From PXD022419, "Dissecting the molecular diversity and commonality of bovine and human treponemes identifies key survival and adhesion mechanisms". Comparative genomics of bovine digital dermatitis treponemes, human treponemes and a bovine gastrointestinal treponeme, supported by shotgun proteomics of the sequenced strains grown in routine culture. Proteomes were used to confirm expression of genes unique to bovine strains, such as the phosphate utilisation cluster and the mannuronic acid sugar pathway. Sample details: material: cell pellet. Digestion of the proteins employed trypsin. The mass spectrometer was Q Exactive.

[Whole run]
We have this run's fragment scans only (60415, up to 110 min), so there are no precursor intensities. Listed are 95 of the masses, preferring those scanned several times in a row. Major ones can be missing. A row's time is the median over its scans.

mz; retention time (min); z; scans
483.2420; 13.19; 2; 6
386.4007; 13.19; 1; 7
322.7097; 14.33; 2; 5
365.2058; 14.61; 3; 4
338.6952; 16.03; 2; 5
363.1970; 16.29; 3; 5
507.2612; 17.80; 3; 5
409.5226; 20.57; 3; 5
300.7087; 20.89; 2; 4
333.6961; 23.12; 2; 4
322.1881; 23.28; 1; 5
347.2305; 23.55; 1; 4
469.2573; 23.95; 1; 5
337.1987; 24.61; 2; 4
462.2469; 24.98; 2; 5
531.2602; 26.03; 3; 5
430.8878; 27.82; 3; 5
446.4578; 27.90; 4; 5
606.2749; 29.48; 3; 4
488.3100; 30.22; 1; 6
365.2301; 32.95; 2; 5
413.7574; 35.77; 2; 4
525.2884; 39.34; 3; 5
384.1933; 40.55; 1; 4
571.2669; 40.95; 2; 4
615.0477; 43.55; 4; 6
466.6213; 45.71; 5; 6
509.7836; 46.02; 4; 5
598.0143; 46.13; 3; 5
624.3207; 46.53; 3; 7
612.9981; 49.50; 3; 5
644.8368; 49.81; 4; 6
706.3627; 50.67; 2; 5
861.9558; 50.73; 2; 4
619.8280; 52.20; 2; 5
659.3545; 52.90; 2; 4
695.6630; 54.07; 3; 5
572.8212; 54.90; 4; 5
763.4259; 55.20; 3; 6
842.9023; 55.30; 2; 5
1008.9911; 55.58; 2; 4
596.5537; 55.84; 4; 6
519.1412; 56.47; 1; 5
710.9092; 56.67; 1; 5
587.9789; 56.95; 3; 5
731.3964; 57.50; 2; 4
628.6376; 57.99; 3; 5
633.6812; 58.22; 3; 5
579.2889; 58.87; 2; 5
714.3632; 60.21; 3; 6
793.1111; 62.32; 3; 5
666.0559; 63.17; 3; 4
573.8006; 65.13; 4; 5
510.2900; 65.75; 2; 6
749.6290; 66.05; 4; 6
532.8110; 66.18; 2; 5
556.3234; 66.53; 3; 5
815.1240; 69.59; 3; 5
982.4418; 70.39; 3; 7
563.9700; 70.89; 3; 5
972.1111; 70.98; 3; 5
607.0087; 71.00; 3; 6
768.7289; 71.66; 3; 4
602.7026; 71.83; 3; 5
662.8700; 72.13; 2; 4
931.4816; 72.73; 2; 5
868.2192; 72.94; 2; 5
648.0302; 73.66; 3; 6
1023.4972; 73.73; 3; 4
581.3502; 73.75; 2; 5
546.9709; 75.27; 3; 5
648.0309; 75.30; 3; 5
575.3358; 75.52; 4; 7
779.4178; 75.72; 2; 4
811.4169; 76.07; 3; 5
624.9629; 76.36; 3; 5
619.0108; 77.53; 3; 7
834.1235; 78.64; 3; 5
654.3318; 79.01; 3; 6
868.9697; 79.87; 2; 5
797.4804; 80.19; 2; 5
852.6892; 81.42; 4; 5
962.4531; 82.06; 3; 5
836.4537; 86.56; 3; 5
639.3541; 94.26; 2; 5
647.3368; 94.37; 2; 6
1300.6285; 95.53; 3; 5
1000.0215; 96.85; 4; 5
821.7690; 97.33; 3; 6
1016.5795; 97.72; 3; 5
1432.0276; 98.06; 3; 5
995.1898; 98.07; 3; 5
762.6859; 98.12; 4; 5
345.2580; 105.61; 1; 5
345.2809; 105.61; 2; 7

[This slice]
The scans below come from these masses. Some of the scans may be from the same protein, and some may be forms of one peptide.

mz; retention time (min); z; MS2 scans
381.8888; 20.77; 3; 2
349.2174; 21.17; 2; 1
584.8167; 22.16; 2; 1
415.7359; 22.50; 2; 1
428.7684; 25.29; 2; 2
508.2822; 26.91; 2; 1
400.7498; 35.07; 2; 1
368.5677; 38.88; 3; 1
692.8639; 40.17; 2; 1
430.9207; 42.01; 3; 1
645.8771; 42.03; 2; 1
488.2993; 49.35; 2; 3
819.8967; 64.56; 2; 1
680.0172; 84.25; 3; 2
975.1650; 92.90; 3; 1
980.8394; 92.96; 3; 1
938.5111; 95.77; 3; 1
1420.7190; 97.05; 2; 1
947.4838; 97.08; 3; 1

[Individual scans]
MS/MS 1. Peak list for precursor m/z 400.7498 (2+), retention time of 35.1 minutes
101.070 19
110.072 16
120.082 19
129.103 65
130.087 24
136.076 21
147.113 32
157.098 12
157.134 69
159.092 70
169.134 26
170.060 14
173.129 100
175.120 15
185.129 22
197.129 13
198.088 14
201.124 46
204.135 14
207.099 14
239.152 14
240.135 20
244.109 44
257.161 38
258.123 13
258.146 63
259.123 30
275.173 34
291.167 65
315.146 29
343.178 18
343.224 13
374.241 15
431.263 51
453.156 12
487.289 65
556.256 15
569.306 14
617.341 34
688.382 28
Match: SLIPVSGK, almost certain
Interpreted peaks: 147.113 = y1 | 204.135 = y2 | 291.167 = y3 | 487.289 = y5 | 201.124 = b2 | 129.103 = y1-H2O | 130.087 = y1-NH3 | 173.129 = a2
Likely also present: IAWGVQK (2+), giving 185.129 = b2 | 275.173 = y2 | 374.241 = y3 | 431.263 = y4 | 617.341 = y5 | 688.382 = y6

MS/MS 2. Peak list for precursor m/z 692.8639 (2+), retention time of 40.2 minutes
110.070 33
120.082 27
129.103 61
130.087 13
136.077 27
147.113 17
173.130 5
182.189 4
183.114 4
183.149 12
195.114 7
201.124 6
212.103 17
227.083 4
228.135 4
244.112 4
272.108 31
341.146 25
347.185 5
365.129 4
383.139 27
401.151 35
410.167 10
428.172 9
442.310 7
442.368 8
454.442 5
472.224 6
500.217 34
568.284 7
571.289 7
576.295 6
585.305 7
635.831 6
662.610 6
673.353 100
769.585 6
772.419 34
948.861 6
Match: C[Pyro-carbamidomethyl]KEVIVPNESVK, more likely than not
Interpreted peaks: 147.113 = y1 | 576.295 = y5 | 673.353 = y6 | 772.419 = y7 | 272.108 = b2 | 401.151 = b3 | 500.217 = b4 | 129.103 = y1-H2O | 130.087 = y1-NH3 | 383.139 = b3-H2O | 244.112 = a2 | 472.224 = a4 | 212.103 = internal PN | 341.146 = internal PNE

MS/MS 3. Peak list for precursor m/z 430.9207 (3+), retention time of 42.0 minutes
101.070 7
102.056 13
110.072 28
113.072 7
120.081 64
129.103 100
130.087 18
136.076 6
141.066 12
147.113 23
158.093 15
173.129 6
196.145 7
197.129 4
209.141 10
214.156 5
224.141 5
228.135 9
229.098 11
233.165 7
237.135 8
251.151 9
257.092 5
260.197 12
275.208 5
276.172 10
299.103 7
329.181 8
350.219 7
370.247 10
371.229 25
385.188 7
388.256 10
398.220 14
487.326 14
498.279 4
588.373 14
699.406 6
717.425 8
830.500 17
Match: NAFKLETVQIK, almost certain
Interpreted peaks: 147.113 = y1 | 260.197 = y2 | 388.256 = y3 | 487.326 = y4 | 588.373 = y5 | 830.500 = y7 | 129.103 = y1-H2O | 130.087 = y1-NH3 | 370.247 = y3-H2O | 371.229 = y3-NH3 | 699.406 = y6-H2O | 158.093 = a2 | 228.135 = internal VQ | 276.172 = internal FK | 329.181 = internal TVQ | 101.070 = immonium Q | 102.056 = immonium E | 120.081 = immonium F

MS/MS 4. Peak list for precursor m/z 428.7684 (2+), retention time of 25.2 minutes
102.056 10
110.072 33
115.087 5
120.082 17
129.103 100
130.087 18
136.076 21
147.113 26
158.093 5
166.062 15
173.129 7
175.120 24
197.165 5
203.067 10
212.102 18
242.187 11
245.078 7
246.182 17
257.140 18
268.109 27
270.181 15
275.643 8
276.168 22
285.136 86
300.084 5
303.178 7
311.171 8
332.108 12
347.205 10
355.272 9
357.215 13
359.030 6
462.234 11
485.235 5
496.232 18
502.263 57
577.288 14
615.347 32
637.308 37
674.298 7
Match: IKIPETR, almost certain
Interpreted peaks: 175.120 = y1 | 276.168 = y2 | 502.263 = y4 | 615.347 = y5 | 242.187 = b2 | 355.272 = b3 | 158.093 = y1-NH3 | 485.235 = y4-NH3 | 102.056 = immonium E

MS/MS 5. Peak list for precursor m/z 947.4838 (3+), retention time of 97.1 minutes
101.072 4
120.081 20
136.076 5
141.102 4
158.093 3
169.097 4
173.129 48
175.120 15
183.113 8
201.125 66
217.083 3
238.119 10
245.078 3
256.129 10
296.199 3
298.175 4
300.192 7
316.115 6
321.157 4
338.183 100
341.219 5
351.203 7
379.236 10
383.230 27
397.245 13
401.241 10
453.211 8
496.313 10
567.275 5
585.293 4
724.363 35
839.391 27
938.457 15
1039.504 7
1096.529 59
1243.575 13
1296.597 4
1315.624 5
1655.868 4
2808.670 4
Match: TVVTLPASISEIAEDAFGTVDSIADYR, highly likely
Interpreted peaks: 175.120 = y1 | 338.183 = y2 | 453.211 = y3 | 724.363 = y6 | 839.391 = y7 | 938.457 = y8 | 1039.504 = y9 | 1096.529 = y10 | 201.125 = b2 | 300.192 = b3 | 401.241 = b4 | 158.093 = y1-NH3 | 321.157 = y2-NH3 | 183.113 = b2-H2O | 383.230 = b4-H2O | 496.313 = b5-H2O | 173.129 = a2 | 141.102 = internal PA-CO | 169.097 = internal PA | 217.083 = internal SE | 238.119 = internal PAS-H2O | 245.078 = internal ED | 256.129 = internal PAS | 316.115 = internal AED | 585.293 = internal PASISE | 120.081 = immonium F | 136.076 = immonium Y

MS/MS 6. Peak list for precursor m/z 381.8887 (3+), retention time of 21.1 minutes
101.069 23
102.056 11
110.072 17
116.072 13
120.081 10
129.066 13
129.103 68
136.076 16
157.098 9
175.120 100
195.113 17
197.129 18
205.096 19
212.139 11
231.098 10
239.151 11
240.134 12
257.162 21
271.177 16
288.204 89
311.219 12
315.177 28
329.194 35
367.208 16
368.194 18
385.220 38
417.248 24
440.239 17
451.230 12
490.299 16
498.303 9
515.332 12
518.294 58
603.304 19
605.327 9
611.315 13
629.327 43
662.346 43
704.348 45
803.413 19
Match: KQQLQTEIR, almost certain
Interpreted peaks: 175.120 = y1 | 288.204 = y2 | 417.248 = y3 | 518.294 = y4 | 257.162 = b2 | 385.220 = b3 | 498.303 = b4 | 271.177 = y2-NH3 | 629.327 = y5-NH3 | 239.151 = b2-H2O | 240.134 = b2-NH3 | 120.081 = b2-H2O++ | 367.208 = b3-H2O | 368.194 = b3-NH3 | 231.098 = internal TE | 102.056 = immonium E
Likely also present: ADGVVTYHQR (3+), giving 440.239 = y3 | 603.304 = y4 | 704.348 = y5 | 803.413 = y6

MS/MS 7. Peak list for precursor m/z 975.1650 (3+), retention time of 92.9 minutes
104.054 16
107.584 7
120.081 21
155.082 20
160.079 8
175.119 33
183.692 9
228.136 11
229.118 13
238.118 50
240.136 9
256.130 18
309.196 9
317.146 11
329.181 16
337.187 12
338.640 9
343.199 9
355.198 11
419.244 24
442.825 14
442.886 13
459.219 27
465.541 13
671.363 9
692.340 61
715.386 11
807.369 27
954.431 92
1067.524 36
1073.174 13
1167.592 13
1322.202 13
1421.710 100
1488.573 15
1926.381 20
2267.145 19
Match: TGAVLC[Carbamidomethyl]LIDLDTVMPGTVLFDTGDMIR, highly likely
Interpreted peaks: 175.119 = y1 | 419.244 = y3 | 692.340 = y6 | 807.369 = y7 | 954.431 = y8 | 1067.524 = y9 | 1421.710 = y13 | 329.181 = b4 | 715.386 = b7 | 155.082 = internal PG | 228.136 = internal GAV | 229.118 = internal ID | 238.118 = internal PGT-H2O | 256.130 = internal PGT | 355.198 = internal PGTV | 104.054 = immonium M | 120.081 = immonium F

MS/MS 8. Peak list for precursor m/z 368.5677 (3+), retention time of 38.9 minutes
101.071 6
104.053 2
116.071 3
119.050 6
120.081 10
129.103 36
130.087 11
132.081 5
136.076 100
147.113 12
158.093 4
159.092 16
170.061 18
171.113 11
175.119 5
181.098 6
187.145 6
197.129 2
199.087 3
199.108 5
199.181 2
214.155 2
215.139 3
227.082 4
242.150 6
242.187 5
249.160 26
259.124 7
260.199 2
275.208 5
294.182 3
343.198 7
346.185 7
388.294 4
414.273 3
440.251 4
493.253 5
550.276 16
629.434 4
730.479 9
Match: YLPTLQLKK, almost certain
Interpreted peaks: 147.113 = y1 | 275.208 = y2 | 388.294 = y3 | 629.434 = y5 | 730.479 = y6 | 414.273 = y7++ | 129.103 = y1-H2O | 130.087 = y1-NH3 | 249.160 = a2 | 171.113 = internal PT-CO | 181.098 = internal PT-H2O | 187.145 = internal TL-CO | 197.129 = internal TL-H2O | 199.108 = internal PT | 214.155 = internal LQ-CO | 215.139 = internal TL | 242.150 = internal LQ | 242.187 = internal LK | 343.198 = internal TLQ | 440.251 = internal PTLQ | 101.071 = immonium Q | 136.076 = immonium Y

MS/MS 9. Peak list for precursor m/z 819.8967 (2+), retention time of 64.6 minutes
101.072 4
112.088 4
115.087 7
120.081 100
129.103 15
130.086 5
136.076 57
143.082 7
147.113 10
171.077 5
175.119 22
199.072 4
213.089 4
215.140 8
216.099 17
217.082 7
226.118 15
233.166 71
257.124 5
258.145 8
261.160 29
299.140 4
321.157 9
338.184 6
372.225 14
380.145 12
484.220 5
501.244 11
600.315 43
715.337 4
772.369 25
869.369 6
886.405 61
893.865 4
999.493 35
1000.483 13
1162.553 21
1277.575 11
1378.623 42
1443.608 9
Match: FLTDYLNGDVYYR, almost certain
Interpreted peaks: 175.119 = y1 | 338.184 = y2 | 501.244 = y3 | 600.315 = y4 | 715.337 = y5 | 772.369 = y6 | 886.405 = y7 | 999.493 = y8 | 1162.553 = y9 | 1277.575 = y10 | 1378.623 = y11 | 261.160 = b2 | 321.157 = y2-NH3 | 484.220 = y3-NH3 | 869.369 = y7-NH3 | 233.166 = a2 | 199.072 = internal TD-H2O | 215.140 = internal LT | 217.082 = internal TD | 380.145 = internal TDY | 112.088 = immonium R-NH3 | 120.081 = immonium F | 136.076 = immonium Y

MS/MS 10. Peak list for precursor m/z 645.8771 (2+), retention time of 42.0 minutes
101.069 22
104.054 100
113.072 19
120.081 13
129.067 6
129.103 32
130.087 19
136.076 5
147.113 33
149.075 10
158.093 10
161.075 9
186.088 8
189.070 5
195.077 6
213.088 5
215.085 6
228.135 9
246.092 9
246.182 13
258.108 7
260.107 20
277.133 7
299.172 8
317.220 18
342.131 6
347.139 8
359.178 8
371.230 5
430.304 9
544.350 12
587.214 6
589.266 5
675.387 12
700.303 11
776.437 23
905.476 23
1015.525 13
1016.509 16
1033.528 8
Match: NAFKLETVQIK, about even
Interpreted peaks: 147.113 = y1 | 186.088 = b2 | 129.103 = y1-H2O | 130.087 = y1-NH3 | 371.230 = y3-NH3 | 158.093 = a2 | 120.081 = immonium F
Likely also present: AGMQETMNLAVK (2+), giving 129.067 = b2 | 246.182 = y2 | 260.107 = b3 | 317.220 = y3 | 430.304 = y4 | 675.387 = y6 | 776.437 = y7 | 905.476 = y8 | 1033.528 = y9

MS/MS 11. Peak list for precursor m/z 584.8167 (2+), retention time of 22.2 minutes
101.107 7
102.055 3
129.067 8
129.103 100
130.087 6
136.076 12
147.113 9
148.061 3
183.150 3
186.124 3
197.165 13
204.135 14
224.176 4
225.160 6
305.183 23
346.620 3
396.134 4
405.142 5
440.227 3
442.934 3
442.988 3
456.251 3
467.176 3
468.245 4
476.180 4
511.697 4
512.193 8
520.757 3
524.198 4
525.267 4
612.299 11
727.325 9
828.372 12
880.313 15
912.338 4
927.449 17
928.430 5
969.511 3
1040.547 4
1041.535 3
Match: KLVTDSGYTGK, almost certain
Interpreted peaks: 147.113 = y1 | 204.135 = y2 | 305.183 = y3 | 468.245 = y4 | 525.267 = y5 | 612.299 = y6 | 727.325 = y7 | 828.372 = y8 | 927.449 = y9 | 129.103 = y1-H2O | 130.087 = y1-NH3 | 186.124 = y2-H2O | 224.176 = b2-H2O | 225.160 = b2-NH3 | 101.107 = a1 | 136.076 = immonium Y

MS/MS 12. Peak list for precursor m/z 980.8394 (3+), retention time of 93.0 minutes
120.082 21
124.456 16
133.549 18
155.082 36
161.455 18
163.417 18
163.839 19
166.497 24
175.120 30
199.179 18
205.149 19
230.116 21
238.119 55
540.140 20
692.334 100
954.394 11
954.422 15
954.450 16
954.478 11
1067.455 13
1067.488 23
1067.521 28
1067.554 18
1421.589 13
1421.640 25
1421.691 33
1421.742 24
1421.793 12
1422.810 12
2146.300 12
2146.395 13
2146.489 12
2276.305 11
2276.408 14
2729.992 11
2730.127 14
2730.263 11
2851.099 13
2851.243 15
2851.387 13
Match: TGAVLC[Carbamidomethyl]LIDLDTVM[Oxidation]PGTVLFDTGDMIR with an M+1 precursor, about even
Interpreted peaks: 175.120 = y1 | 692.334 = y6 | 954.422 = y8 | 1067.521 = y9 | 1421.691 = y13 | 230.116 = b3 | 120.082 = immonium F

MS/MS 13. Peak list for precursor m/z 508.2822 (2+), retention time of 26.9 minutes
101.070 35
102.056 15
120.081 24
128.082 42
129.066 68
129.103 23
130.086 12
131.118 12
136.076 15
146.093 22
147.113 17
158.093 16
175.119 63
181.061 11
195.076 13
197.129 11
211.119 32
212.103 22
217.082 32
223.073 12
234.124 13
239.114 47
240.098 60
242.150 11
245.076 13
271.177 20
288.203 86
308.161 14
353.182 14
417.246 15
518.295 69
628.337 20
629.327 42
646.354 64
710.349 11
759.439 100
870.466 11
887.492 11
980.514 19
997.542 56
Compared with scan 6, the neutral mass is about 128.09 Da lighter. The peaks in common include that scan's y1, y2, y3 and y4.
Match: QQLQTEIR, almost certain
Interpreted peaks: 175.119 = y1 | 288.203 = y2 | 417.246 = y3 | 518.295 = y4 | 646.354 = y5 | 759.439 = y6 | 887.492 = y7 | 158.093 = y1-NH3 | 271.177 = y2-NH3 | 628.337 = y5-H2O | 629.327 = y5-NH3 | 870.466 = y7-NH3 | 239.114 = b2-H2O | 240.098 = b2-NH3 | 353.182 = b3-NH3 | 710.349 = b6-H2O | 101.070 = a1 | 242.150 = internal QL | 102.056 = immonium E

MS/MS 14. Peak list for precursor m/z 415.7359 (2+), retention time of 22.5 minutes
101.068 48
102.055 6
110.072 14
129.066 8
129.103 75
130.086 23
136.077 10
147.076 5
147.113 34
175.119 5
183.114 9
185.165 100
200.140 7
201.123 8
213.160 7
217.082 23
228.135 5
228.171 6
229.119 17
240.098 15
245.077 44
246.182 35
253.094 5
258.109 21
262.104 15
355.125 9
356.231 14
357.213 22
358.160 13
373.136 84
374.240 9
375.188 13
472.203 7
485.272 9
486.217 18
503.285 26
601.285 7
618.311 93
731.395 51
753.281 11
Match: VLDEQVK, almost certain
Interpreted peaks: 147.113 = y1 | 246.182 = y2 | 374.240 = y3 | 503.285 = y4 | 618.311 = y5 | 731.395 = y6 | 213.160 = b2 | 129.103 = y1-H2O | 130.086 = y1-NH3 | 228.171 = y2-H2O | 356.231 = y3-H2O | 357.213 = y3-NH3 | 485.272 = y4-H2O | 601.285 = y5-NH3 | 185.165 = a2 | 200.140 = internal QV-CO | 201.123 = internal LD-CO | 217.082 = internal DE-CO | 228.135 = internal QV | 229.119 = internal LD | 240.098 = internal EQ-H2O | 245.077 = internal DE | 258.109 = internal EQ | 355.125 = internal DEQ-H2O | 358.160 = internal LDE | 373.136 = internal DEQ | 472.203 = internal DEQV | 486.217 = internal LDEQ | 102.055 = immonium E

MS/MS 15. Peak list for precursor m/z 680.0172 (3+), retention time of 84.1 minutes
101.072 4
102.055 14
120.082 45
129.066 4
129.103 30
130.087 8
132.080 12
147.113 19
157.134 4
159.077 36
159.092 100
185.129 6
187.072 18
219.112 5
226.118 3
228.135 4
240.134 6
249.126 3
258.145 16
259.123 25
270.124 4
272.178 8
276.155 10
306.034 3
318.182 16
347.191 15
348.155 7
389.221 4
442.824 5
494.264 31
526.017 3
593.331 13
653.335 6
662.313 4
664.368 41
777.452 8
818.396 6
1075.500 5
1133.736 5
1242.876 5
Match: DALNKEFEQWIAVFAEK, almost certain
Interpreted peaks: 147.113 = y1 | 276.155 = y2 | 347.191 = y3 | 494.264 = y4 | 593.331 = y5 | 664.368 = y6 | 777.452 = y7 | 187.072 = b2 | 818.396 = b7 | 1075.500 = b9 | 129.103 = y1-H2O | 130.087 = y1-NH3 | 258.145 = y2-H2O | 653.335 = b6-H2O | 159.077 = a2 | 157.134 = internal AL-CO | 185.129 = internal AL | 219.112 = internal FA | 228.135 = internal LN | 318.182 = internal AVF | 348.155 = internal FAE | 389.221 = internal AVFA | 101.072 = immonium Q | 102.055 = immonium E | 120.082 = immonium F | 159.092 = immonium W

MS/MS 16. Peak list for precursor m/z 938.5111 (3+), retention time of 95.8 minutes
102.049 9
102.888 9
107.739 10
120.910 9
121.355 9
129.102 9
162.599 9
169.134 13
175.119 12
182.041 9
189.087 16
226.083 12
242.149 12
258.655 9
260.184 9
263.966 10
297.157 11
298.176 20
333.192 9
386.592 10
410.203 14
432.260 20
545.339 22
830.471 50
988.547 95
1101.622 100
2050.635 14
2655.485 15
Match: TSVSAPVTMGDVIIQNVLGTGIDIVASR, highly likely
Interpreted peaks: 175.119 = y1 | 333.192 = y3 | 432.260 = y4 | 545.339 = y5 | 830.471 = y8 | 988.547 = y10 | 1101.622 = y11 | 189.087 = b2 | 242.149 = internal IQ | 298.176 = internal PVT

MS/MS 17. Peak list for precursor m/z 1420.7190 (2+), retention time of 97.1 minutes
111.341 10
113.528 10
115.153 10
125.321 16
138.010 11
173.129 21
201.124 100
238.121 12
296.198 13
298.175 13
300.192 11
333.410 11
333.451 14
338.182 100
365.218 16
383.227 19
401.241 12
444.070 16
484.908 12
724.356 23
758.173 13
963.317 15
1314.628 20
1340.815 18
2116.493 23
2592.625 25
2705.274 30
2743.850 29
Same neutral mass as scan 5, at another charge and at about the same time. Recurring here: that scan's b2, b3, b4, y2 and y6.
Match: TVVTLPASISEIAEDAFGTVDSIADYR, about even
Interpreted peaks: 338.182 = y2 | 724.356 = y6 | 1314.628 = y12 | 201.124 = b2 | 300.192 = b3 | 401.241 = b4 | 383.227 = b4-H2O | 173.129 = a2

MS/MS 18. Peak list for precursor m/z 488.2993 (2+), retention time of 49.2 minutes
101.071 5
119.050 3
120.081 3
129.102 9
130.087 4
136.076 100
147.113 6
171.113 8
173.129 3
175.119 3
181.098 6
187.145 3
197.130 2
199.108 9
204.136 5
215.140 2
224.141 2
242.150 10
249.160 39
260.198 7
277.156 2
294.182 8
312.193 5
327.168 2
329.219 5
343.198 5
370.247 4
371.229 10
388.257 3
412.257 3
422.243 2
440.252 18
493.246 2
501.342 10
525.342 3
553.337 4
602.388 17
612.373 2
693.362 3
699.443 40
Compared with scan 8, this peptide measures about 128.10 Da lighter. The peaks in common include scan 8's y1. Shifted by that mass: that scan's y3 to 260.198 (y2 here), y5 to 501.342 (y4 here), y6 to 602.388 (y5 here).
Match: YLPTLQLK, almost certain
Interpreted peaks: 147.113 = y1 | 260.198 = y2 | 388.257 = y3 | 501.342 = y4 | 602.388 = y5 | 699.443 = y6 | 277.156 = b2 | 129.102 = y1-H2O | 130.087 = y1-NH3 | 370.247 = y3-H2O | 371.229 = y3-NH3 | 249.160 = a2 | 171.113 = internal PT-CO | 181.098 = internal PT-H2O | 187.145 = internal TL-CO | 197.130 = internal TL-H2O | 199.108 = internal PT | 215.140 = internal TL | 242.150 = internal LQ | 294.182 = internal LPT-H2O | 312.193 = internal LPT | 343.198 = internal TLQ | 440.252 = internal PTLQ | 553.337 = internal PTLQL | 101.071 = immonium Q | 136.076 = immonium Y

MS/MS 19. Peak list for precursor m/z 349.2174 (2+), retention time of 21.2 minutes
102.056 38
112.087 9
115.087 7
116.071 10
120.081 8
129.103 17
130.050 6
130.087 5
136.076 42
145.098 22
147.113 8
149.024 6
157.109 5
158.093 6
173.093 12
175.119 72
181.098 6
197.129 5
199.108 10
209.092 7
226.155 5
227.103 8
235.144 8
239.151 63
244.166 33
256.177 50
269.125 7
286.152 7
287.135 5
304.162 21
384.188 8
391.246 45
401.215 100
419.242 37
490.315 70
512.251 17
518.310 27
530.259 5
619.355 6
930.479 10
Match: TAAPIPK, highly likely
Interpreted peaks: 147.113 = y1 | 244.166 = y2 | 173.093 = b2 | 129.103 = y1-H2O | 130.087 = y1-NH3 | 226.155 = y2-H2O | 145.098 = a2

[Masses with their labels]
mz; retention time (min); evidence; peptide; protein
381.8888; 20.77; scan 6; KQQLQTEIR; V-type ATP synthase subunit D (A0AAE6IT00)
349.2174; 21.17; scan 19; TAAPIPK; DUF1667 domain-containing protein (A0A0B7GXR5)
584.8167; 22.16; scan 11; KLVTDSGYTGK; Leucine Rich Repeat protein (A0A0B7GZ32)
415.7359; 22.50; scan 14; VLDEQVK; V-type ATP synthase subunit D (A0AAE6IT00)
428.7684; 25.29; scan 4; IKIPETR; V-type ATP synthase subunit D (A0AAE6IT00)
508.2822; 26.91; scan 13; QQLQTEIR; V-type ATP synthase subunit D (A0AAE6IT00)
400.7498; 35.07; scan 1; SLIPVSGK; Phosphotransferase (A0A0B7GZH8)
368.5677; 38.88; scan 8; YLPTLQLKK; V-type ATP synthase subunit D (A0AAE6IT00)
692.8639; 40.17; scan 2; C[Pyro-carbamidomethyl]KEVIVPNESVK (uncertain); Leucine Rich Repeat protein (A0A0B7GZ32), if the peptide is right
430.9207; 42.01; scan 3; NAFKLETVQIK; V-type ATP synthase subunit D (A0AAE6IT00)
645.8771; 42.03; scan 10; NAFKLETVQIK (uncertain); V-type ATP synthase subunit D (A0AAE6IT00), if the peptide is right
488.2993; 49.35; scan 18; YLPTLQLK; V-type ATP synthase subunit D (A0AAE6IT00)
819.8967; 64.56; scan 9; FLTDYLNGDVYYR; Phosphotransferase (A0A0B7GZH8)
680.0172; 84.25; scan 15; DALNKEFEQWIAVFAEK; V-type ATP synthase subunit D (A0AAE6IT00)
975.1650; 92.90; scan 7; TGAVLC[Carbamidomethyl]LIDLDTVMPGTVLFDTGDMIR; Phosphotransferase (A0A0B7GZH8)
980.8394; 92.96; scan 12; TGAVLC[Carbamidomethyl]LIDLDTVM[Oxidation]PGTVLFDTGDMIR with an M+1 precursor (uncertain); Phosphotransferase (A0A0B7GZH8), if the peptide is right
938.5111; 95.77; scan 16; TSVSAPVTMGDVIIQNVLGTGIDIVASR; DUF1667 domain-containing protein (A0A0B7GXR5)
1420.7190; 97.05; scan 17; TVVTLPASISEIAEDAFGTVDSIADYR (uncertain); Leucine Rich Repeat protein (A0A0B7GZ32), if the peptide is right
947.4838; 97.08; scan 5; TVVTLPASISEIAEDAFGTVDSIADYR; Leucine Rich Repeat protein (A0A0B7GZ32)

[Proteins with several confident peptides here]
- Scans 1, 7 and 9: 3 peptides of Phosphotransferase (FUT82_16225, A0A0B7GZH8, Treponema phagedenis). These scans cover residues 234-260, 303-310 and 320-332 of its 360 residues. Scan 12 may belong here too.
- Scans 3, 4, 6, 8, 13, 14, 15 and 18: 8 peptides of V-type ATP synthase subunit D (FUT82_04625, A0AAE6IT00, Treponema phagedenis). These scans cover residues 23-39, 53-80, 135-141 and 160-166 of its 205 residues. Scan 10 may belong here too.
- Scans 5 and 11: 2 peptides of Leucine Rich Repeat protein (TPHV1_220045, A0A0B7GZ32, Treponema phagedenis). These scans cover residues 235-261 and 274-284 of its 290 residues. Scans 2 and 17 may belong here too.
- Scans 16 and 19: 2 peptides of DUF1667 domain-containing protein (FUT82_04430, A0A0B7GXR5, Treponema phagedenis). These scans cover residues 67-73 and 86-113 of its 118 residues.